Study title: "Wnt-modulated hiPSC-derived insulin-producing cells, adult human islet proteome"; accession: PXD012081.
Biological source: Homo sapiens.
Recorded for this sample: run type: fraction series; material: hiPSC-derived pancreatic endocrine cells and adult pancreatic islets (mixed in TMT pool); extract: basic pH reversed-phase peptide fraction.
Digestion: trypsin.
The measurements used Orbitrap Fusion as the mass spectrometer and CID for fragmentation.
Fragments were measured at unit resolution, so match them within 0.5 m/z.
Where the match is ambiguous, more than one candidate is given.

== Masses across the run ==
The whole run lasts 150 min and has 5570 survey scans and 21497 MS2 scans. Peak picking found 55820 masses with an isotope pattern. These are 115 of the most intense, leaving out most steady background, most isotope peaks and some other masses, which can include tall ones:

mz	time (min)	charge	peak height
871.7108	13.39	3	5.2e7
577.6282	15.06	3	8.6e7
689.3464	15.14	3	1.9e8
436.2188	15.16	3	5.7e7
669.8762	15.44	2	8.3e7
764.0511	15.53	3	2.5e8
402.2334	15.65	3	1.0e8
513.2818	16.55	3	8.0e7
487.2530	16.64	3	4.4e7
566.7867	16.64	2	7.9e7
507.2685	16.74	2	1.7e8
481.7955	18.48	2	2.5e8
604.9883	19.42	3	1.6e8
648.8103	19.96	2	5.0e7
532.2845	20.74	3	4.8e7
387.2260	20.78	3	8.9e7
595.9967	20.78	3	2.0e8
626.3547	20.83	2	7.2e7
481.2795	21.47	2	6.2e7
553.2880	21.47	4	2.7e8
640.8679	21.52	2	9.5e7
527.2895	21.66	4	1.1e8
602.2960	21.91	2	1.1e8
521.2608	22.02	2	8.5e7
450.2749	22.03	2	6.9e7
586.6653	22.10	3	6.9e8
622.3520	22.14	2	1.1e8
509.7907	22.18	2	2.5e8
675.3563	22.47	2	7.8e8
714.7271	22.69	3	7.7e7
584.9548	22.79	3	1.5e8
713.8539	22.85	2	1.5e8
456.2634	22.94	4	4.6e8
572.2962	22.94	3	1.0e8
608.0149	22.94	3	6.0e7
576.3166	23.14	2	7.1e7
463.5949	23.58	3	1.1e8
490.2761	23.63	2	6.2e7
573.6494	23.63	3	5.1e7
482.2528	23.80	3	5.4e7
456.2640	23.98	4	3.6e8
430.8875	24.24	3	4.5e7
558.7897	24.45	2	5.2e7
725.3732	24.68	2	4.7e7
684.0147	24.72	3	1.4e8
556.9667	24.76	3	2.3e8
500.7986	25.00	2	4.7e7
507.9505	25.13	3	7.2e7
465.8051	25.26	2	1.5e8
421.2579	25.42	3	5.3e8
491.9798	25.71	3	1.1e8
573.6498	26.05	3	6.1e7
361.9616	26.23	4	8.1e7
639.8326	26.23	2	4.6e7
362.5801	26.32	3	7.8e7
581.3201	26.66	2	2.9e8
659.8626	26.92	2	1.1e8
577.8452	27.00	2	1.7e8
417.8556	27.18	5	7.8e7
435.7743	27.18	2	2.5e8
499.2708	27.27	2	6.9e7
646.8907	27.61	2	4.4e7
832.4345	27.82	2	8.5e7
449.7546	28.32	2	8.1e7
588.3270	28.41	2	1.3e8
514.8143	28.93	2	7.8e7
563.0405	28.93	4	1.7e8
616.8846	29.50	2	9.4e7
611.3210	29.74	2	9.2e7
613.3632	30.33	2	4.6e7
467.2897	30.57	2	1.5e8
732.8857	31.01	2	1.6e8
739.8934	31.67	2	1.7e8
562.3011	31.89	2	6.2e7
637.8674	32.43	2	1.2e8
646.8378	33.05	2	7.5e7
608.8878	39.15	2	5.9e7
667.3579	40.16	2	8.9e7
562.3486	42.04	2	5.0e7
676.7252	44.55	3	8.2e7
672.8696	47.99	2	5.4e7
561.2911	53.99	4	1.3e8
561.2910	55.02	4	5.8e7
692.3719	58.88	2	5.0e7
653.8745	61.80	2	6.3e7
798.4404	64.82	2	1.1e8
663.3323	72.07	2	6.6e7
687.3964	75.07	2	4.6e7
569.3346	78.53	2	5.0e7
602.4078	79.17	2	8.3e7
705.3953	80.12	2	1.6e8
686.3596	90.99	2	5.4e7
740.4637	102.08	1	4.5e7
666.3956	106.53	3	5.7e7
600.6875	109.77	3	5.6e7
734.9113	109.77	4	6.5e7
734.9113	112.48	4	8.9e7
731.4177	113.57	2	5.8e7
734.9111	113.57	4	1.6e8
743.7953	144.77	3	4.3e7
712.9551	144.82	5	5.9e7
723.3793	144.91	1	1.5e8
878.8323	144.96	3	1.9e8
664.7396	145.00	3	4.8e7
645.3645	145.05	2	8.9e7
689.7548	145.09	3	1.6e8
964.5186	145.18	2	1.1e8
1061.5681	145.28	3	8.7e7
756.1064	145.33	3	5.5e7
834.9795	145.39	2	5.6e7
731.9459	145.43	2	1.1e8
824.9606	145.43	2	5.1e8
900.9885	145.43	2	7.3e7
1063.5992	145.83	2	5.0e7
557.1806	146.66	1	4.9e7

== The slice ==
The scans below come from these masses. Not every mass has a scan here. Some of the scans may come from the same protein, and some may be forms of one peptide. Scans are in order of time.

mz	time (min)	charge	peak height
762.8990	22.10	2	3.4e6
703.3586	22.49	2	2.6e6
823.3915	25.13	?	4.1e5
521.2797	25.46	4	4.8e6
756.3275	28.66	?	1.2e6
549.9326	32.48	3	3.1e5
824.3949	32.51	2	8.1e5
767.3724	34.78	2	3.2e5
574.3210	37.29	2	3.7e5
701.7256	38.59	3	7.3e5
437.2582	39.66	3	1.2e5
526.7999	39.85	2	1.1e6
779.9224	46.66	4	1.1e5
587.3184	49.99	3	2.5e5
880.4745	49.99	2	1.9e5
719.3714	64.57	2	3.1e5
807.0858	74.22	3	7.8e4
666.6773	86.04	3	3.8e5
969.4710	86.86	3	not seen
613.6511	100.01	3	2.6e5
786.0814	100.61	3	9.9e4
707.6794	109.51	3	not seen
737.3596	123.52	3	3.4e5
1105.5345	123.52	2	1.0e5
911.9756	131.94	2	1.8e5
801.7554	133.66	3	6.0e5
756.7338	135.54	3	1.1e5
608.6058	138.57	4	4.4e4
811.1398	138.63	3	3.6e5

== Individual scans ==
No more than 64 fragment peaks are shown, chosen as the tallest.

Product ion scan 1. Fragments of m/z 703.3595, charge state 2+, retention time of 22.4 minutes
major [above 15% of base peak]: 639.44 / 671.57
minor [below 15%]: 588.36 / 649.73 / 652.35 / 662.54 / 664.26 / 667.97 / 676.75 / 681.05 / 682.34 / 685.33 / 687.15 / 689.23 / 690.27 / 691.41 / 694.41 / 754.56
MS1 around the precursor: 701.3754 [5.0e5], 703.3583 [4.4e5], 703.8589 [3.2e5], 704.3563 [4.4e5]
Assignment: (+229.16)-M(+15.99)VYDM(+15.99)EK(+229.16) (confidence 0.90)
Peak identities: 639.44 is b3, 652.35 is y3, 694.41 is p-H2O²⁺, 754.56 is b4

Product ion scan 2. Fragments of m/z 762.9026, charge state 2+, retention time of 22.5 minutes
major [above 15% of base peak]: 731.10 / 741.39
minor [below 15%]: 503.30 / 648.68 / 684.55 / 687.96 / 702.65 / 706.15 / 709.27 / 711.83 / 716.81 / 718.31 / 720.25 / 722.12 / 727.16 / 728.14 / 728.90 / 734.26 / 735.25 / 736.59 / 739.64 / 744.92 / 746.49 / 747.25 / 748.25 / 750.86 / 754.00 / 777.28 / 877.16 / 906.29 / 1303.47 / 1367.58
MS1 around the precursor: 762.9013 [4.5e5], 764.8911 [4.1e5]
Assignment: (+229.16)-EM(+15.99)IEESANK(+229.16) (confidence 0.90)
Peak identities: 720.25 is a4, 754.00 is p-H2O²⁺

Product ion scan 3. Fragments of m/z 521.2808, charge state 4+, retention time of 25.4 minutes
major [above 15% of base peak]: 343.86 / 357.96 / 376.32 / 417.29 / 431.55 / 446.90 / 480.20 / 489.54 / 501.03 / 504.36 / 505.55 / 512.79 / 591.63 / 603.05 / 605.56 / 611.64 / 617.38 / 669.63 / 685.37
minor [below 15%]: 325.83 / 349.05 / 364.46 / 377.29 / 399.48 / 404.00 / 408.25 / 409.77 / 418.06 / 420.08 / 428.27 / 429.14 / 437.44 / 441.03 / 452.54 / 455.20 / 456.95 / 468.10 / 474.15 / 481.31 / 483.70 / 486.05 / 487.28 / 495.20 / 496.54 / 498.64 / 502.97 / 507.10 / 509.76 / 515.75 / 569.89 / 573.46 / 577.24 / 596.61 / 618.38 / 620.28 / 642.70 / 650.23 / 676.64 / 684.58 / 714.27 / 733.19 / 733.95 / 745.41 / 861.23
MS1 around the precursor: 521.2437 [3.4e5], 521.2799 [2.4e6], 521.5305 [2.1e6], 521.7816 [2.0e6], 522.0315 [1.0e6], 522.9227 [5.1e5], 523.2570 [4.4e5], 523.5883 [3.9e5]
Assignment: (+229.16)-AM(+15.99)EHFPNHQQLQK(+229.16) (confidence 0.99)
Peak identities: 357.96 is b4²⁺, 376.32 is y1, 377.29 is y1 isotope, 431.55 is b5²⁺, 437.44 is y5²⁺, 446.90 is b9³⁺, 480.20 is b6²⁺, 487.28 is y2-NH3, 489.54 is b10³⁺, 504.36 is y2, 505.55 is y6²⁺, 569.89 is b12³⁺, 577.24 is b3, 605.56 is b8²⁺, 611.64 is y8²⁺, 617.38 is y3, 618.38 is y3 isotope, 669.63 is b9²⁺, 685.37 is y9²⁺, 714.27 is b4, 745.41 is y4

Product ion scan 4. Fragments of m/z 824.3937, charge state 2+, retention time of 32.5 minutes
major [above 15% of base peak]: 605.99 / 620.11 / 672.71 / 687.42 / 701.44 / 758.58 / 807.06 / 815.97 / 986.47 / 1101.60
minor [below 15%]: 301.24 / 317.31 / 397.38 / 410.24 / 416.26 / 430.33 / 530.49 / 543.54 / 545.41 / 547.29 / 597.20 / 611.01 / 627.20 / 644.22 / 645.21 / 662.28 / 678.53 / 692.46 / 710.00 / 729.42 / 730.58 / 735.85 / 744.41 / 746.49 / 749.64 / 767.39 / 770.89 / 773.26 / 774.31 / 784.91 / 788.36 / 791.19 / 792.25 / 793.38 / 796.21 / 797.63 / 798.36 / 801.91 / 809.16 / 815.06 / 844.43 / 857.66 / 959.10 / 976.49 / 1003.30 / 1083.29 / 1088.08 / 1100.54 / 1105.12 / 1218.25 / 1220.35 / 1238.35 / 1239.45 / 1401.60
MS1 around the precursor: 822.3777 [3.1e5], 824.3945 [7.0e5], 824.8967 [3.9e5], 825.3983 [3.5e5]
Assignment: (+229.16)-SLLEGQEDHYNN (confidence 0.99)
Peak identities: 317.31 is b1, 410.24 is y3, 430.33 is b2, 543.54 is b3, 547.29 is y4, 620.11 is b9²⁺, 645.21 is y5-NH3, 662.28 is y5, 672.71 is b4, 701.44 is b10²⁺ or a5, 729.42 is b5, 730.58 is b5 isotope, 749.64 is b11-H2O²⁺, 758.58 is b11²⁺, 774.31 is y6-NH3, 791.19 is y6, 857.66 is b6, 976.49 is y8, 986.47 is b7, 1101.60 is b8

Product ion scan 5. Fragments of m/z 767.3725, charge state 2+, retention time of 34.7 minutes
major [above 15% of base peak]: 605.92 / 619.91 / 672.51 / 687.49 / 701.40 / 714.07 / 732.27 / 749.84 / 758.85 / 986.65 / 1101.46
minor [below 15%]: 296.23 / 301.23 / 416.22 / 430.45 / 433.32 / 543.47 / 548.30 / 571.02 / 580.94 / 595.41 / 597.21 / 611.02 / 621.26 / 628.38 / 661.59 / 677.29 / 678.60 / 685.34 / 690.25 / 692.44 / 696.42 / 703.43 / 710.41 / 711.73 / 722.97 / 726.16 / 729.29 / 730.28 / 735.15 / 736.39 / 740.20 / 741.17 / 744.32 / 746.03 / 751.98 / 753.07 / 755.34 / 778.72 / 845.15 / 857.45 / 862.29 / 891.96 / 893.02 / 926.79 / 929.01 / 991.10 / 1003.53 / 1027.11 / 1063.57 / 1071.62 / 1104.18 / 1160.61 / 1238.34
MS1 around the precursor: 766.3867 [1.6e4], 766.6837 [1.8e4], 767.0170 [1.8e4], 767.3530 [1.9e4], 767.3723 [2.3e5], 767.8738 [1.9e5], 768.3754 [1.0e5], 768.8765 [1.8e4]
Relative to scan 4, this peptide measures about 114.04 Da lighter. Shared peaks include that scan's b2, b3, b4, b5, b6, b7, b8 and b9²⁺. Shifted by that mass, divided by the ion's charge: scan 4's b11²⁺ to 701.40 (b10²⁺ here), y3 to 296.23 (y2 here), y4 to 433.32 (y3 here), y5 to 548.30 (y4 here), y6 to 677.29 (y5 here).
Assignment: (+229.16)-SLLEGQEDHYN (confidence 0.99)
Peak identities: 296.23 is y2, 416.22 is y3-NH3, 430.45 is b2, 433.32 is y3, 543.47 is b3, 548.30 is y4, 611.02 is b9-H2O²⁺, 619.91 is b9²⁺, 672.51 is b4, 677.29 is y5, 701.40 is b10²⁺, 729.29 is b5, 758.85 is p-H2O²⁺, 857.45 is b6, 862.29 is y7, 986.65 is b7, 1101.46 is b8

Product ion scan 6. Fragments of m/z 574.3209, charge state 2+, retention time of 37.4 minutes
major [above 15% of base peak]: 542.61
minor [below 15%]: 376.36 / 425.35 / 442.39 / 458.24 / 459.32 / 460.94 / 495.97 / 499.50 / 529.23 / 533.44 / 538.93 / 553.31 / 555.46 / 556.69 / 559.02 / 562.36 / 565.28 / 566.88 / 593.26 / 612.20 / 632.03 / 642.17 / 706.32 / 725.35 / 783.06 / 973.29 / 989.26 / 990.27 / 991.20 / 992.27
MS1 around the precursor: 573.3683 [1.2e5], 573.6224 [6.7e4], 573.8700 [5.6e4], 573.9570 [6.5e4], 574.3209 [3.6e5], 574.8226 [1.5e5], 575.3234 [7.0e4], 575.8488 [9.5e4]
Assignment: (+229.16)-SM(+15.99)EIPGLR (confidence 0.70); alternatively (+229.16)-EM(+15.99)SLGPLR (confidence 0.20)
Peak identities for the leading candidate: 555.46 is y5, 706.32 is b4

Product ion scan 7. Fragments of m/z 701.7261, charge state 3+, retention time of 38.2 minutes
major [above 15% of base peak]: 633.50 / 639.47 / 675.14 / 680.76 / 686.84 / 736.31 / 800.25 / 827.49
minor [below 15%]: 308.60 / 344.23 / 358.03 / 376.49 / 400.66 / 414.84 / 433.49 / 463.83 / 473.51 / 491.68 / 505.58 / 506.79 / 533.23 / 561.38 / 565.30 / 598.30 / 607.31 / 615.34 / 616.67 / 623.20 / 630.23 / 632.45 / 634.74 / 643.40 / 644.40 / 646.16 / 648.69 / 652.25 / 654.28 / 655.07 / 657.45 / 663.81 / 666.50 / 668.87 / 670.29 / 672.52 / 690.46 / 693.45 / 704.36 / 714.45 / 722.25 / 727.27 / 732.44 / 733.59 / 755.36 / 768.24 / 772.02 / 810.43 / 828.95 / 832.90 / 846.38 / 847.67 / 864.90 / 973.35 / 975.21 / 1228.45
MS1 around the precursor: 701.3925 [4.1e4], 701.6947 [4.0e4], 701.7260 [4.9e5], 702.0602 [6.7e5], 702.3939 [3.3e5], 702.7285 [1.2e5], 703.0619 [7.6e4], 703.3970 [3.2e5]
Assignment: (+229.16)-RVASALPGM(+15.99)ENVQEK(+229.16) (confidence 0.99)
Peak identities: 376.49 is y1, 505.58 is y2, 633.50 is y3, 643.40 is b4, 722.25 is y11-H2O²⁺ or y11-NH3²⁺, 732.44 is y4, 733.59 is y4 isotope, 736.31 is b12²⁺, 800.25 is b13²⁺, 827.49 is b6, 864.90 is b14²⁺

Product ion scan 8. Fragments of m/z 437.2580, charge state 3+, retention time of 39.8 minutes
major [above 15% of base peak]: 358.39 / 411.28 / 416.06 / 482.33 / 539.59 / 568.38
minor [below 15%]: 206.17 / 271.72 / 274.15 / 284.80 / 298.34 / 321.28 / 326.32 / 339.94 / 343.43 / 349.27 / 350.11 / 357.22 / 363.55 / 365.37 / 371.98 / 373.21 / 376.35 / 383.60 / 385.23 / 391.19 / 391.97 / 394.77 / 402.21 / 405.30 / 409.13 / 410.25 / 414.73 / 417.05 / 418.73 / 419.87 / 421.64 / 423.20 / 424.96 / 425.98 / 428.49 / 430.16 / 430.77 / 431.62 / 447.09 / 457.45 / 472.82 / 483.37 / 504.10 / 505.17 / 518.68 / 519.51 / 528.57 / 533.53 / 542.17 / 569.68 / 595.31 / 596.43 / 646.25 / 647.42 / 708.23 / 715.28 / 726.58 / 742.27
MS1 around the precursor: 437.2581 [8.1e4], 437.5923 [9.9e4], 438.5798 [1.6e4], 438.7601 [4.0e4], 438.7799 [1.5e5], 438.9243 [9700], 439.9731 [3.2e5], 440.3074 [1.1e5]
Assignment: (+229.16)-LPQM(+15.99)LAHVR (confidence 0.99)
Peak identities: 274.15 is y2, 358.39 is b4²⁺, 411.28 is y3, 431.62 is p-H2O³⁺, 482.33 is y4, 483.37 is y4 isotope, 568.38 is b3 or b8²⁺, 595.31 is y5, 596.43 is y5 isotope

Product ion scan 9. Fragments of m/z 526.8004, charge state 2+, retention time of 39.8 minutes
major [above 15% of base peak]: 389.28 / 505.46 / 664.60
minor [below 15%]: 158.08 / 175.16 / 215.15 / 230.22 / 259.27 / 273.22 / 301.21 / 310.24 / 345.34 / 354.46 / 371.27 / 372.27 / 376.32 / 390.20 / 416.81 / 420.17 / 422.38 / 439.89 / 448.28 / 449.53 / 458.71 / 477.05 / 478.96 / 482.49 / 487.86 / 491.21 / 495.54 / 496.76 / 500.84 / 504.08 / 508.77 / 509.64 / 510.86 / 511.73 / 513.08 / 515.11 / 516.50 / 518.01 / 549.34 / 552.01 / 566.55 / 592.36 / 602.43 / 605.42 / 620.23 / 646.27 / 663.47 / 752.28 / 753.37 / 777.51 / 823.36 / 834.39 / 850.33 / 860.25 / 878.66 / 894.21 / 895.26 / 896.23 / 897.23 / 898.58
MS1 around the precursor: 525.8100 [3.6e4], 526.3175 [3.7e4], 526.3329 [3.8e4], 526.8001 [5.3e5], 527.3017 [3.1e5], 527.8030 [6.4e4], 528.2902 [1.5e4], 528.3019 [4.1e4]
Assignment: (+229.16)-AFTDLTR (confidence 0.99)
Peak identities: 175.16 is y1, 259.27 is y2-NH3, 273.22 is a1, 301.21 is b1, 371.27 is y3-H2O, 372.27 is y3-NH3, 389.28 is y3, 390.20 is y3 isotope, 448.28 is b2, 518.01 is p-H2O²⁺, 549.34 is b3, 605.42 is y5, 664.60 is b4, 777.51 is b5, 878.66 is b6

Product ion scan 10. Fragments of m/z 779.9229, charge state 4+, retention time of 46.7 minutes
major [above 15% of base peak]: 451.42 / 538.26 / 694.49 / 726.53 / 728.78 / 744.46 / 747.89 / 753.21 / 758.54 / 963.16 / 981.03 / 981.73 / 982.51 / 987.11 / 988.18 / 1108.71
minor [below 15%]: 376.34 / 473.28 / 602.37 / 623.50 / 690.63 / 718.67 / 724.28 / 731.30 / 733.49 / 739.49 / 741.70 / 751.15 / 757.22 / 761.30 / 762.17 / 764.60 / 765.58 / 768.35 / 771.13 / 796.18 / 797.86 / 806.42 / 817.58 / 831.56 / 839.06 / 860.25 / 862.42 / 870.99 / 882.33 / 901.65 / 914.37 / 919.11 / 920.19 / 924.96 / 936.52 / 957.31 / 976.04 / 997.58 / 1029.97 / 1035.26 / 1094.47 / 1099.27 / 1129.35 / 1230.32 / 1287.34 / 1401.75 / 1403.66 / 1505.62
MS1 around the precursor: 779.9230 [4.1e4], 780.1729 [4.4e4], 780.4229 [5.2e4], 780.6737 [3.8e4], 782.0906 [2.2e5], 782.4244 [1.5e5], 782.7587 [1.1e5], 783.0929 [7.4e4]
Assignment: (+229.16)-NEEEESTSQIERPLSQEPAK(+229.16)K(+229.16) (confidence 0.99)
Peak identities: 376.34 is y1, 451.42 is y4²⁺, 473.28 is b2, 538.26 is y10³⁺, 602.37 is b3, 623.50 is y7²⁺, 724.28 is y15³⁺, 728.78 is y9²⁺, 731.30 is b4, 733.49 is y2, 744.46 is b11-H2O²⁺, 753.21 is b11²⁺ or y16³⁺, 806.42 is y10²⁺, 831.56 is b12²⁺, 839.06 is y18³⁺, 860.25 is b5, 862.42 is y11-H2O²⁺ or y11-NH3²⁺, 882.33 is y19³⁺, 901.65 is y4, 936.52 is b14²⁺, 982.51 is y13-H2O²⁺, 1108.71 is b17²⁺, 1129.35 is y16²⁺, 1505.62 is b11

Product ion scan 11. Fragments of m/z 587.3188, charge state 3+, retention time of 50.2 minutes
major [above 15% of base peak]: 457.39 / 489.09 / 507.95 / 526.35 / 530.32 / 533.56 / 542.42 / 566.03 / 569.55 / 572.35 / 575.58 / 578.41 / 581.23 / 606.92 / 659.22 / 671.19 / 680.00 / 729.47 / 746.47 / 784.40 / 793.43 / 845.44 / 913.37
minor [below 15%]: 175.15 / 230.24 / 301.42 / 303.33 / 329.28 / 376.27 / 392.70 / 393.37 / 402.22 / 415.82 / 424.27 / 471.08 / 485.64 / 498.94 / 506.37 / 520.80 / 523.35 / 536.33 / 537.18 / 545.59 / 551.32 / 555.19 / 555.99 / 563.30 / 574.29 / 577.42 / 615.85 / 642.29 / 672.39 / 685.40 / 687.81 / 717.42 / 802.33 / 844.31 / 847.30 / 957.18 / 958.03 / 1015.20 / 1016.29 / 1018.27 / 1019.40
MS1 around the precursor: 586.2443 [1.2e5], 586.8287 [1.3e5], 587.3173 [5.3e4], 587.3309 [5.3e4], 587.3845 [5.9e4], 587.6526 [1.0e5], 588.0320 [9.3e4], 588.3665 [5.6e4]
Assignment: (+229.16)-LQAELETSEQVQR (confidence 0.99)
Peak identities: 175.15 is y1, 303.33 is y2, 402.22 is y3, 424.27 is y7²⁺, 457.39 is b6²⁺, 489.09 is y8²⁺, 498.94 is b7-H2O²⁺, 507.95 is b7²⁺, 530.32 is y4, 542.42 is b3, 545.59 is y9²⁺, 551.32 is b8²⁺, 606.92 is b9-H2O²⁺, 615.85 is b9²⁺, 642.29 is y5-NH3, 659.22 is y5, 671.19 is b4 or b10-H2O²⁺, 680.00 is b10²⁺, 729.47 is b11²⁺, 746.47 is y6, 784.40 is b5, 793.43 is b12²⁺, 847.30 is y7, 913.37 is b6

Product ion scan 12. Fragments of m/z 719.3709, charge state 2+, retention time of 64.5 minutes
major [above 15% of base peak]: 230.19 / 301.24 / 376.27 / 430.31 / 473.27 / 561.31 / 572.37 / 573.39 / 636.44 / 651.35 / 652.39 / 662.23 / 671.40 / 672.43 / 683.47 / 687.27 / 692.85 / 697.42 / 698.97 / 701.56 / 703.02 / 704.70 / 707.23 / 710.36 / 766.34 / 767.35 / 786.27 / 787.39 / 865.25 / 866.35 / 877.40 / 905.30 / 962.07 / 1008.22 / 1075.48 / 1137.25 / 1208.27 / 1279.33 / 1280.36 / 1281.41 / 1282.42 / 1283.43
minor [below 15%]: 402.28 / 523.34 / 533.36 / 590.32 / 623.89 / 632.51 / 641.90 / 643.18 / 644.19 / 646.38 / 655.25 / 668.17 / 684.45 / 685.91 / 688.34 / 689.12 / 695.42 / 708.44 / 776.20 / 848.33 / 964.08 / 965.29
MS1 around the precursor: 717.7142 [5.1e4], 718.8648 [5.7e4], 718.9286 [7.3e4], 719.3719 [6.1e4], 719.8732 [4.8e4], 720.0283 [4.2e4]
Assignment: (+229.16)-AEMTWGGLSTR (confidence 0.99)
Peak identities: 301.24 is b1, 402.28 is a2, 430.31 is b2 or y8-H2O²⁺, 533.36 is y5 or a3, 561.31 is b3, 590.32 is y6, 662.23 is b4, 710.36 is p-H2O²⁺, 776.20 is y7, 848.33 is b5, 877.40 is y8, 905.30 is b6, 1008.22 is y9, 1075.48 is b8, 1137.25 is y10

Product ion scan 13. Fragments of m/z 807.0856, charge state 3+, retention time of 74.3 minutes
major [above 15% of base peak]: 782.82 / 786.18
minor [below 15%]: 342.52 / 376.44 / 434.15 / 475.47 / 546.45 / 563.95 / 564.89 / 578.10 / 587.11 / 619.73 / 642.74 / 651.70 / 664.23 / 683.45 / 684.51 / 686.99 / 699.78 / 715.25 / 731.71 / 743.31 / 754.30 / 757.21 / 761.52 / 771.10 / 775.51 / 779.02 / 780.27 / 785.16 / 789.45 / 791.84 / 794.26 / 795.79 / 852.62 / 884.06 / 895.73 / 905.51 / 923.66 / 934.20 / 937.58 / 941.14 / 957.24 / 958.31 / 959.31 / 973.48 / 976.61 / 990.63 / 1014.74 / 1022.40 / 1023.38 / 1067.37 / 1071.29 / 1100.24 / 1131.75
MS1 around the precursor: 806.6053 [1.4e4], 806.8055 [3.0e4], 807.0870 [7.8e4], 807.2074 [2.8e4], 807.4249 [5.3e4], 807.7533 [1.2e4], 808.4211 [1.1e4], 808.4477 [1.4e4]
Assignment: (+229.16)-GGAGENLENTM(+15.99)AAFQHAVK(+229.16) (confidence 0.90)
Peak identities: 376.44 is y1, 475.47 is y2, 546.45 is y3, 683.45 is y4, 684.51 is y4 isotope, 937.58 is b16²⁺

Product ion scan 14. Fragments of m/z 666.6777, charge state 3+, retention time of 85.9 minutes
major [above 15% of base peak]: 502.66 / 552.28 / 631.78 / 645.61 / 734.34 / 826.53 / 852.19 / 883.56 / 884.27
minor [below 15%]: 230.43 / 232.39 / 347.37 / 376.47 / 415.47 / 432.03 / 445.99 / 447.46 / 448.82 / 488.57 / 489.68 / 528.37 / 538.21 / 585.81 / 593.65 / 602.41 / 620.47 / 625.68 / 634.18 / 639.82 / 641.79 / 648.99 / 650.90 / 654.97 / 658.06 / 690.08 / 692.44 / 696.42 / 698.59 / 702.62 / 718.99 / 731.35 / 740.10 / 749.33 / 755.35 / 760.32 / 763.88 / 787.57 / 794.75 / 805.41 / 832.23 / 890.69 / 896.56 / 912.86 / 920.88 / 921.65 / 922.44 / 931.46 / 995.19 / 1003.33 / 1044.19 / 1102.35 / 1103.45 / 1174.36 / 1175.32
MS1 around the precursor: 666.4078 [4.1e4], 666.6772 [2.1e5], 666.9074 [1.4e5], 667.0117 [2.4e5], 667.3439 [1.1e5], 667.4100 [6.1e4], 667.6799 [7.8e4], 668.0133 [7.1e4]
Assignment: (+229.16)-RDYLLLVM(+15.99)EGTDDGR (confidence 0.99)
Peak identities: 232.39 is y2, 347.37 is y3, 445.99 is b5²⁺, 448.82 is y8²⁺, 502.66 is b6²⁺, 552.28 is b7²⁺, 620.47 is y6, 625.68 is b8²⁺, 690.08 is b9²⁺, 749.33 is y7 or y13²⁺, 826.53 is b12²⁺, 884.27 is b13²⁺, 890.69 is b5, 896.56 is y8, 912.86 is b14²⁺

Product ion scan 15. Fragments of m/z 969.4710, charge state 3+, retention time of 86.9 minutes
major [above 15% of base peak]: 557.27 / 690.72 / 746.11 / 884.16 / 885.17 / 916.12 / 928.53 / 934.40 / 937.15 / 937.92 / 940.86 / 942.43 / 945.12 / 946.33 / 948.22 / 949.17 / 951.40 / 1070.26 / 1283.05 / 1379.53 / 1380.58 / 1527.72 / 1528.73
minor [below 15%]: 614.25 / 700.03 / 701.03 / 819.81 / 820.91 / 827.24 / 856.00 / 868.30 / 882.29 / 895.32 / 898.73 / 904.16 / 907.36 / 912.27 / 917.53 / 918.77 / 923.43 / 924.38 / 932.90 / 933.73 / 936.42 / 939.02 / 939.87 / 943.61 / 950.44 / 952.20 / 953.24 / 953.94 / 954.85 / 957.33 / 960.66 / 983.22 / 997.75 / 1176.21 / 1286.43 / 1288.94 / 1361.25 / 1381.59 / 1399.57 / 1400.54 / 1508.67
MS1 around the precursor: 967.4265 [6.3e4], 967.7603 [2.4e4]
Assignment: (+229.16)-TPEGPGNM(+15.99)EQIQPEGIVGSMEHPAR (confidence 0.99)
Peak identities: 557.27 is b3, 614.25 is b4, 690.72 is y13²⁺, 882.29 is b7, 884.16 is y8, 885.17 is y8 isotope, 939.87 is y17²⁺, 1070.26 is y19²⁺, 1283.05 is b22²⁺, 1286.43 is b10, 1288.94 is y24²⁺, 1379.53 is y13, 1380.58 is y13 isotope, 1399.57 is b11, 1400.54 is b11 isotope, 1527.72 is b12, 1528.73 is b12 isotope

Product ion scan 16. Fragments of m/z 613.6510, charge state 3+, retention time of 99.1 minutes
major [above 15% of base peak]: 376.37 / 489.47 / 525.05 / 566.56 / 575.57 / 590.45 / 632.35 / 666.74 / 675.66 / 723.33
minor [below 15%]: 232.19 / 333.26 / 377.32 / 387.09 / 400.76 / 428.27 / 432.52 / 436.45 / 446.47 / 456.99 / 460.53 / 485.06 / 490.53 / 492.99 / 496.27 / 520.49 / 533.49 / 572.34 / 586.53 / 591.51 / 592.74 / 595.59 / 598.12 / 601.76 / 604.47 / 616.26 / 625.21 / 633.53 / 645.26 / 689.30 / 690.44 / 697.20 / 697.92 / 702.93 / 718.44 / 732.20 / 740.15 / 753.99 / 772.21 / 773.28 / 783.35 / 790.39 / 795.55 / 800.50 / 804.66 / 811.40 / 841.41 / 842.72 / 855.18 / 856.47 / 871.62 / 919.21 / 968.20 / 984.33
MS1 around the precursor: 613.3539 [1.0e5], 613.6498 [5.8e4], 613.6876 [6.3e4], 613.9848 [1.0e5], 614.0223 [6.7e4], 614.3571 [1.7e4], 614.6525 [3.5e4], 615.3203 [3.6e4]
Assignment: (+229.16)-M(+15.99)VGVPAALDMM(+31.99)LTGR (confidence 0.50); alternatively (+229.16)-M(+15.99)VGVPAALDM(+31.99)MLTGR (confidence 0.35)
Peak identities for the leading candidate: 232.19 is y2, 333.26 is y3, 446.47 is y4, 520.49 is y9²⁺, 533.49 is b3, 604.47 is y11²⁺ or a4, 632.35 is b4, 633.53 is b4 isotope, 732.20 is y14²⁺, 800.50 is b6, 804.66 is b13²⁺, 871.62 is b7

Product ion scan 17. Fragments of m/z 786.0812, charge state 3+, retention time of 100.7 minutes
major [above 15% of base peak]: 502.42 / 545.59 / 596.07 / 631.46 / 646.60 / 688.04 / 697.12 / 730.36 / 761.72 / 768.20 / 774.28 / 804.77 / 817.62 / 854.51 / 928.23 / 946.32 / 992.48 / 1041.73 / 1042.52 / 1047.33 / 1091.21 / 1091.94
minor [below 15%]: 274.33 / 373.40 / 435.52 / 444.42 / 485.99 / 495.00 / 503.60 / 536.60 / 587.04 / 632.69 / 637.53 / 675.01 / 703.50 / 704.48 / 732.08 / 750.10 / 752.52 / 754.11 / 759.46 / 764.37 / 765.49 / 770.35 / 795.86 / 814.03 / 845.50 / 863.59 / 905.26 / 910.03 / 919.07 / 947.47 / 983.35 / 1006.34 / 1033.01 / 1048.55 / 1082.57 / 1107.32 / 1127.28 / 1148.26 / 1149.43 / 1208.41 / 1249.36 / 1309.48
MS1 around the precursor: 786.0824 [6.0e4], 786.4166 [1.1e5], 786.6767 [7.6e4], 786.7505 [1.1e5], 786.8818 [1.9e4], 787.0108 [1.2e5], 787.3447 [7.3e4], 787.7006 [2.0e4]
Assignment: (+229.16)-TTSIATTTTTTTESVEEVVR (confidence 0.99)
Peak identities: 274.33 is y2, 373.40 is y3, 502.42 is y4, 503.60 is y4 isotope, 596.07 is b10-H2O²⁺, 631.46 is y5, 646.60 is b11-H2O²⁺, 697.12 is b12-H2O²⁺, 703.50 is b5, 730.36 is y6, 761.72 is b13-H2O²⁺, 768.20 is y14-H2O²⁺, 804.77 is b6 or b14-H2O²⁺, 814.03 is b14²⁺, 817.62 is y7, 919.07 is b16-H2O²⁺, 928.23 is b16²⁺, 992.48 is b17²⁺, 1091.94 is b19²⁺

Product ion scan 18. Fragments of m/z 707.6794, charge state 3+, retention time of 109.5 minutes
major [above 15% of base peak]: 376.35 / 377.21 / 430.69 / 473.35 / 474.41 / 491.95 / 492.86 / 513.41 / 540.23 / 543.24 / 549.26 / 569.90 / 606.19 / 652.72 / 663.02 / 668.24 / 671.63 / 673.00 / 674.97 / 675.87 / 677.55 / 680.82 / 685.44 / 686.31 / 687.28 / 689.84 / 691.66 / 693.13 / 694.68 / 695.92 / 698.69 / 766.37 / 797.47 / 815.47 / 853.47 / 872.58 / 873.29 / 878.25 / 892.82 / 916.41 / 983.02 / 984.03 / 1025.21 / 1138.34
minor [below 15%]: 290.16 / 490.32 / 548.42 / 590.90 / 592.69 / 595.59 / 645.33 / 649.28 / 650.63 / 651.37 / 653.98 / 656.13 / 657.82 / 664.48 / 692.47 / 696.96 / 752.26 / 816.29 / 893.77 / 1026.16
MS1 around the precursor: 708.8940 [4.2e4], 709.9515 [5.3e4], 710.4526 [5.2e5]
Assignment: (+229.16)-QYQATGFLWEQYSDR (confidence 0.99)
Peak identities: 290.16 is y2, 513.41 is b7²⁺, 540.23 is y4, 569.90 is b8²⁺, 649.28 is b3, 650.63 is y10²⁺, 663.02 is b9²⁺, 668.24 is y5, 797.47 is y6, 873.29 is b12²⁺, 878.25 is b6, 916.41 is b13²⁺, 1138.34 is b8

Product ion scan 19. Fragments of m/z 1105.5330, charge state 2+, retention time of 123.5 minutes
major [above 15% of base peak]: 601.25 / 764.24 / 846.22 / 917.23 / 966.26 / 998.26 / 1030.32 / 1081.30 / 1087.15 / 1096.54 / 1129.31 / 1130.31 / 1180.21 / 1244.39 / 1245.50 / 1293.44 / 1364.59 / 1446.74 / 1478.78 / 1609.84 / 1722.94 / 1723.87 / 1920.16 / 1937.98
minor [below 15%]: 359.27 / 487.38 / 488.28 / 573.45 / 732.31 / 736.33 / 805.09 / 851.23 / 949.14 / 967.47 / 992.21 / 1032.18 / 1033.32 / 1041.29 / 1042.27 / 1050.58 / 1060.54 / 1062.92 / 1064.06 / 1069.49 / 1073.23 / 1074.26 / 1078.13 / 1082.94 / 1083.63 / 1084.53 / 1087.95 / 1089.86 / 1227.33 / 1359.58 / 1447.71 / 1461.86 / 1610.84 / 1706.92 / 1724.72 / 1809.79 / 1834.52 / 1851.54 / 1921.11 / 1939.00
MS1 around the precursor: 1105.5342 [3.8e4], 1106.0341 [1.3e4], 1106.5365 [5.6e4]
Assignment: (+229.16)-EQNYSDDVLANMISEPR (confidence 0.99)
Peak identities: 359.27 is b1, 487.38 is b2, 601.25 is y5 or b3, 732.31 is y6, 736.33 is a4, 764.24 is b4, 846.22 is y7, 851.23 is b5, 917.23 is y8, 949.14 is b6-NH3, 966.26 is b6, 1030.32 is y9, 1081.30 is b7, 1096.54 is p-H2O²⁺, 1129.31 is y10, 1130.31 is y10 isotope, 1180.21 is b8, 1227.33 is y11-NH3, 1244.39 is y11, 1245.50 is y11 isotope, 1293.44 is b9, 1359.58 is y12, 1364.59 is b10, 1446.74 is y13, 1447.71 is y13 isotope, 1478.78 is b11, 1609.84 is y14, 1610.84 is y14 isotope, 1722.94 is b13, 1723.87 is b13 isotope, 1809.79 is b14, 1851.54 is y16

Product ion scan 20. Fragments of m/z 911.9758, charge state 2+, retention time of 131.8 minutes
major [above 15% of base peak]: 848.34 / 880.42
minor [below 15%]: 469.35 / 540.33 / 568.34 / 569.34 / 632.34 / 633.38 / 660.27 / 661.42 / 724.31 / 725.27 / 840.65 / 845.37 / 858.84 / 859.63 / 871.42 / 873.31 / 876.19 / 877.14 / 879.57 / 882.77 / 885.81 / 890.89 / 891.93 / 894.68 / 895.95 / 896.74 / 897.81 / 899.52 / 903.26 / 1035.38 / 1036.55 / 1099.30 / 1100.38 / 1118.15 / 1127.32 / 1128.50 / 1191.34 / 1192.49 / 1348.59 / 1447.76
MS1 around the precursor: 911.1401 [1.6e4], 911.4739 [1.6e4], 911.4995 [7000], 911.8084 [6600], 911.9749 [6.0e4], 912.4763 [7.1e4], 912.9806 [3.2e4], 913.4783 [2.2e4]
Assignment: (+229.16)-M(+15.99)VGVPAALDMM(+15.99)LTGR (confidence 0.30); alternatively (+229.16)-M(+15.99)VGVPAALDM(+15.99)MLTGR (confidence 0.30); alternatively something unlisted (confidence 0.40)
Peak identities for the leading candidate: 632.34 is b4, 633.38 is b4 isotope, 724.31 is y6, 871.42 is b7

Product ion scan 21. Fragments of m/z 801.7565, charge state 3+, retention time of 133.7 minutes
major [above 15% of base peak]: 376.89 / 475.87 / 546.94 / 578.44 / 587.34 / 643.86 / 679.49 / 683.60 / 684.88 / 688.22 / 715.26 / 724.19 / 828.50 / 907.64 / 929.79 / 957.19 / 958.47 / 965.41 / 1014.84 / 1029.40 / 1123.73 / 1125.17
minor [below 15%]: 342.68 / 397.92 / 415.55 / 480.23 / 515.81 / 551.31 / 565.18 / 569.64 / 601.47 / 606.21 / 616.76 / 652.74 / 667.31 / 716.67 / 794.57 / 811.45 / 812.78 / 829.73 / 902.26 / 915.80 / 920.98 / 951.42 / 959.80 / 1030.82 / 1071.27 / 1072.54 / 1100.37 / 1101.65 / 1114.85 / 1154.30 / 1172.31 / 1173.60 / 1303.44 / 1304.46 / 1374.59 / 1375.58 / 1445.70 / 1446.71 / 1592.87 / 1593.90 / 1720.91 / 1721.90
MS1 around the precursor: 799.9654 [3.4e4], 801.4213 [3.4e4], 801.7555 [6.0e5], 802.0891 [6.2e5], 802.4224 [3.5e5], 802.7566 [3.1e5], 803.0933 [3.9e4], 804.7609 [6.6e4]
Assignment: (+229.16)-GGAGENLENTMAAFQHAVK(+229.16) (confidence 0.99)
Peak identities: 551.31 is y8²⁺, 616.76 is y9²⁺, 652.74 is b11²⁺, 667.31 is y10²⁺, 683.60 is y4, 688.22 is b12²⁺, 715.26 is b6, 724.19 is y11²⁺, 794.57 is y5-NH3, 811.45 is y5, 828.50 is b7, 902.26 is y14²⁺, 929.79 is b16²⁺, 957.19 is b8, 958.47 is y6, 965.41 is b17²⁺, 1014.84 is b18²⁺, 1029.40 is y7, 1030.82 is y17²⁺, 1071.27 is b9, 1100.37 is y8, 1172.31 is b10, 1303.44 is b11, 1304.46 is b11 isotope, 1374.59 is b12, 1375.58 is b12 isotope, 1445.70 is b13, 1446.71 is y11, 1592.87 is b14, 1593.90 is b14 isotope, 1720.91 is b15, 1721.90 is b15 isotope

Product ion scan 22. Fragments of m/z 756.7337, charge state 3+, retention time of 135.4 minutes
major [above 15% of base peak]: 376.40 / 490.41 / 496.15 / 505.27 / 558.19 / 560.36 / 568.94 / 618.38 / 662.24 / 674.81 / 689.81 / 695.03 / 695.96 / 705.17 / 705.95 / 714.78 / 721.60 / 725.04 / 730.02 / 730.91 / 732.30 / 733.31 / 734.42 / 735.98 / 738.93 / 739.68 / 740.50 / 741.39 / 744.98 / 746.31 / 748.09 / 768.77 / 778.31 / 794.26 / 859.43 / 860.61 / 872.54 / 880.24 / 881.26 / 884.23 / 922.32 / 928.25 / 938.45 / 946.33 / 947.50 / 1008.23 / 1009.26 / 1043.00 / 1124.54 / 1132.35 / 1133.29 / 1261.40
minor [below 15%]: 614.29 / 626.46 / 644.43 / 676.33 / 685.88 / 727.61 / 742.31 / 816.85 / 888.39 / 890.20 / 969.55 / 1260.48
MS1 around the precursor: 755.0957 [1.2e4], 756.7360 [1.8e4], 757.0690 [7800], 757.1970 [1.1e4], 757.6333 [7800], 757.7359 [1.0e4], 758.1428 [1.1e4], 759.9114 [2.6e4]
Assignment: (+229.16)-FQQILSWQQM(+15.99)DQNK(+229.16) (confidence 0.99)
Peak identities: 376.40 is y1, 490.41 is y2, 505.27 is b2, 568.94 is y7²⁺, 618.38 is y3, 662.24 is y8²⁺, 685.88 is b9-H2O²⁺, 695.03 is b9²⁺, 705.17 is y9²⁺, 733.31 is y4, 734.42 is y4 isotope, 746.31 is b4, 768.77 is b10²⁺, 816.85 is b11-H2O²⁺, 859.43 is b5, 880.24 is y5, 881.26 is y5 isotope, 890.20 is b12²⁺, 946.33 is y13²⁺ or b6, 1008.23 is y6, 1009.26 is y6 isotope, 1132.35 is b7, 1260.48 is b8

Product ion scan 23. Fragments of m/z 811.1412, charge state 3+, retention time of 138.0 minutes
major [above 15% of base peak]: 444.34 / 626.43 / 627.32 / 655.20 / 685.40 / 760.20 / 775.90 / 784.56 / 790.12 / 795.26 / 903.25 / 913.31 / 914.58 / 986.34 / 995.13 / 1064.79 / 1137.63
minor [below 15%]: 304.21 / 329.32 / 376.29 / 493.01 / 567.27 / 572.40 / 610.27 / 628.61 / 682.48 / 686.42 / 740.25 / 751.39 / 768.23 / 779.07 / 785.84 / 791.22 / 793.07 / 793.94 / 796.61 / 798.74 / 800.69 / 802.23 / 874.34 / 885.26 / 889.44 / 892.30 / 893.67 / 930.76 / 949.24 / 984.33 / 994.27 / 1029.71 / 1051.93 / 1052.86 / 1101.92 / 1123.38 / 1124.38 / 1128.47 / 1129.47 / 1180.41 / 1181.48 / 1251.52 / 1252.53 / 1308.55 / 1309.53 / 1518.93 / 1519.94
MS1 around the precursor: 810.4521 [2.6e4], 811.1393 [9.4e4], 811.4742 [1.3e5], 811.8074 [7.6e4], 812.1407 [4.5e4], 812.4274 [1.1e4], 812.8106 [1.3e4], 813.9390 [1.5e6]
Assignment: (+229.16)-VDQLVEPLGPGLK(+229.16)PPEER (confidence 0.99)
Peak identities: 304.21 is y2, 329.32 is b1, 444.34 is b2, 493.01 is y6²⁺, 572.40 is b3, 610.27 is y5-NH3, 626.43 is y9²⁺, 627.32 is y5, 655.20 is y10²⁺, 685.40 is b4, 686.42 is b4 isotope, 760.20 is y12²⁺, 784.56 is b5, 874.34 is y14²⁺, 903.25 is b13²⁺, 930.76 is y15²⁺, 1051.93 is y17²⁺, 1064.79 is b16²⁺, 1129.47 is b17²⁺, 1137.63 is y8-NH3, 1518.93 is y12

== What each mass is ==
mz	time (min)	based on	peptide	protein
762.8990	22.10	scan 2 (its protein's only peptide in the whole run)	(+229.16)-EM(+15.99)IEESANK(+229.16)	CDC45 (rests on one peptide)
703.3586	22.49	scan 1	(+229.16)-M(+15.99)VYDM(+15.99)EK(+229.16)	NCSTN
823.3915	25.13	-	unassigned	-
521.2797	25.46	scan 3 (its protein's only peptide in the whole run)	(+229.16)-AM(+15.99)EHFPNHQQLQK(+229.16)	ZYG11B (rests on one peptide)
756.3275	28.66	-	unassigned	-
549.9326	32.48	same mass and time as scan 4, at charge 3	(+229.16)-SLLEGQEDHYNN	KRT19 (or a close relative)
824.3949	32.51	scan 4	(+229.16)-SLLEGQEDHYNN	KRT19 (or a close relative)
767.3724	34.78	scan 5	(+229.16)-SLLEGQEDHYN	KRT19 (or a close relative)
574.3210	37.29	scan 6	(+229.16)-SM(+15.99)EIPGLR (uncertain)	TNC, if the peptide is right
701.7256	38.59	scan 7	(+229.16)-RVASALPGM(+15.99)ENVQEK(+229.16)	RAB6B
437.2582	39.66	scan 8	(+229.16)-LPQM(+15.99)LAHVR	LRSAM1
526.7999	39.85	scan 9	(+229.16)-AFTDLTR	RAB39B
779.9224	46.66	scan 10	(+229.16)-NEEEESTSQIERPLSQEPAK(+229.16)K(+229.16)	RBM34
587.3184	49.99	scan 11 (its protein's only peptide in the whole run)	(+229.16)-LQAELETSEQVQR	RABEP2 (rests on one peptide)
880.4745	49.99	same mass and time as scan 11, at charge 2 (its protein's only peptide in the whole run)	(+229.16)-LQAELETSEQVQR	RABEP2 (rests on one peptide)
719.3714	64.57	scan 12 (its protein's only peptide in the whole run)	(+229.16)-AEMTWGGLSTR	MOXD1 (rests on one peptide)
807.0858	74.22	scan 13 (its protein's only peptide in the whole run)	(+229.16)-GGAGENLENTM(+15.99)AAFQHAVK(+229.16)	GDPD1 (rests on one peptide)
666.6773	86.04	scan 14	(+229.16)-RDYLLLVM(+15.99)EGTDDGR	APMAP
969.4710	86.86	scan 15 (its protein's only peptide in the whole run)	(+229.16)-TPEGPGNM(+15.99)EQIQPEGIVGSMEHPAR	ERICH5 (rests on one peptide)
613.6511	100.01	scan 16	(+229.16)-M(+15.99)VGVPAALDMM(+31.99)LTGR (site uncertain)	HADHA
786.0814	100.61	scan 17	(+229.16)-TTSIATTTTTTTESVEEVVR	APP
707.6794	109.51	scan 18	(+229.16)-QYQATGFLWEQYSDR	MOGS
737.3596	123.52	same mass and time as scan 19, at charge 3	(+229.16)-EQNYSDDVLANMISEPR	APP
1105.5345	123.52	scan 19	(+229.16)-EQNYSDDVLANMISEPR	APP
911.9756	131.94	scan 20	(+229.16)-M(+15.99)VGVPAALDMM(+15.99)LTGR (only a guess)	HADHA, if the peptide is right
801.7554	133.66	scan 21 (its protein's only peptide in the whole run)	(+229.16)-GGAGENLENTMAAFQHAVK(+229.16)	GDPD1 (rests on one peptide)
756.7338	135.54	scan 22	(+229.16)-FQQILSWQQM(+15.99)DQNK(+229.16)	LRSAM1
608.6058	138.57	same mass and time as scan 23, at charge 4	(+229.16)-VDQLVEPLGPGLK(+229.16)PPEER	HADHA
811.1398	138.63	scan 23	(+229.16)-VDQLVEPLGPGLK(+229.16)PPEER	HADHA

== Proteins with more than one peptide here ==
- Scans 4 and 5: 2 peptides of Keratin, type I cytoskeletal 19 (KRT19, P08727). These scans cover residues 382-393 of its 400 residues.
- Scans 8 and 22: 2 peptides of E3 ubiquitin-protein ligase LRSAM1 (LRSAM1, Q6UWE0). These scans cover residues 165-173 and 428-441 of its 723 residues.
- Scans 16 and 23: 2 peptides of Trifunctional enzyme subunit alpha, mitochondrial (HADHA, P40939). These scans cover residues 191-205 and 218-235 of its 763 residues. Scan 20 may belong here too.
- Scans 17 and 19: 2 peptides of Amyloid-beta precursor protein (APP, P05067). These scans cover residues 269-288 and 569-585 of its 770 residues.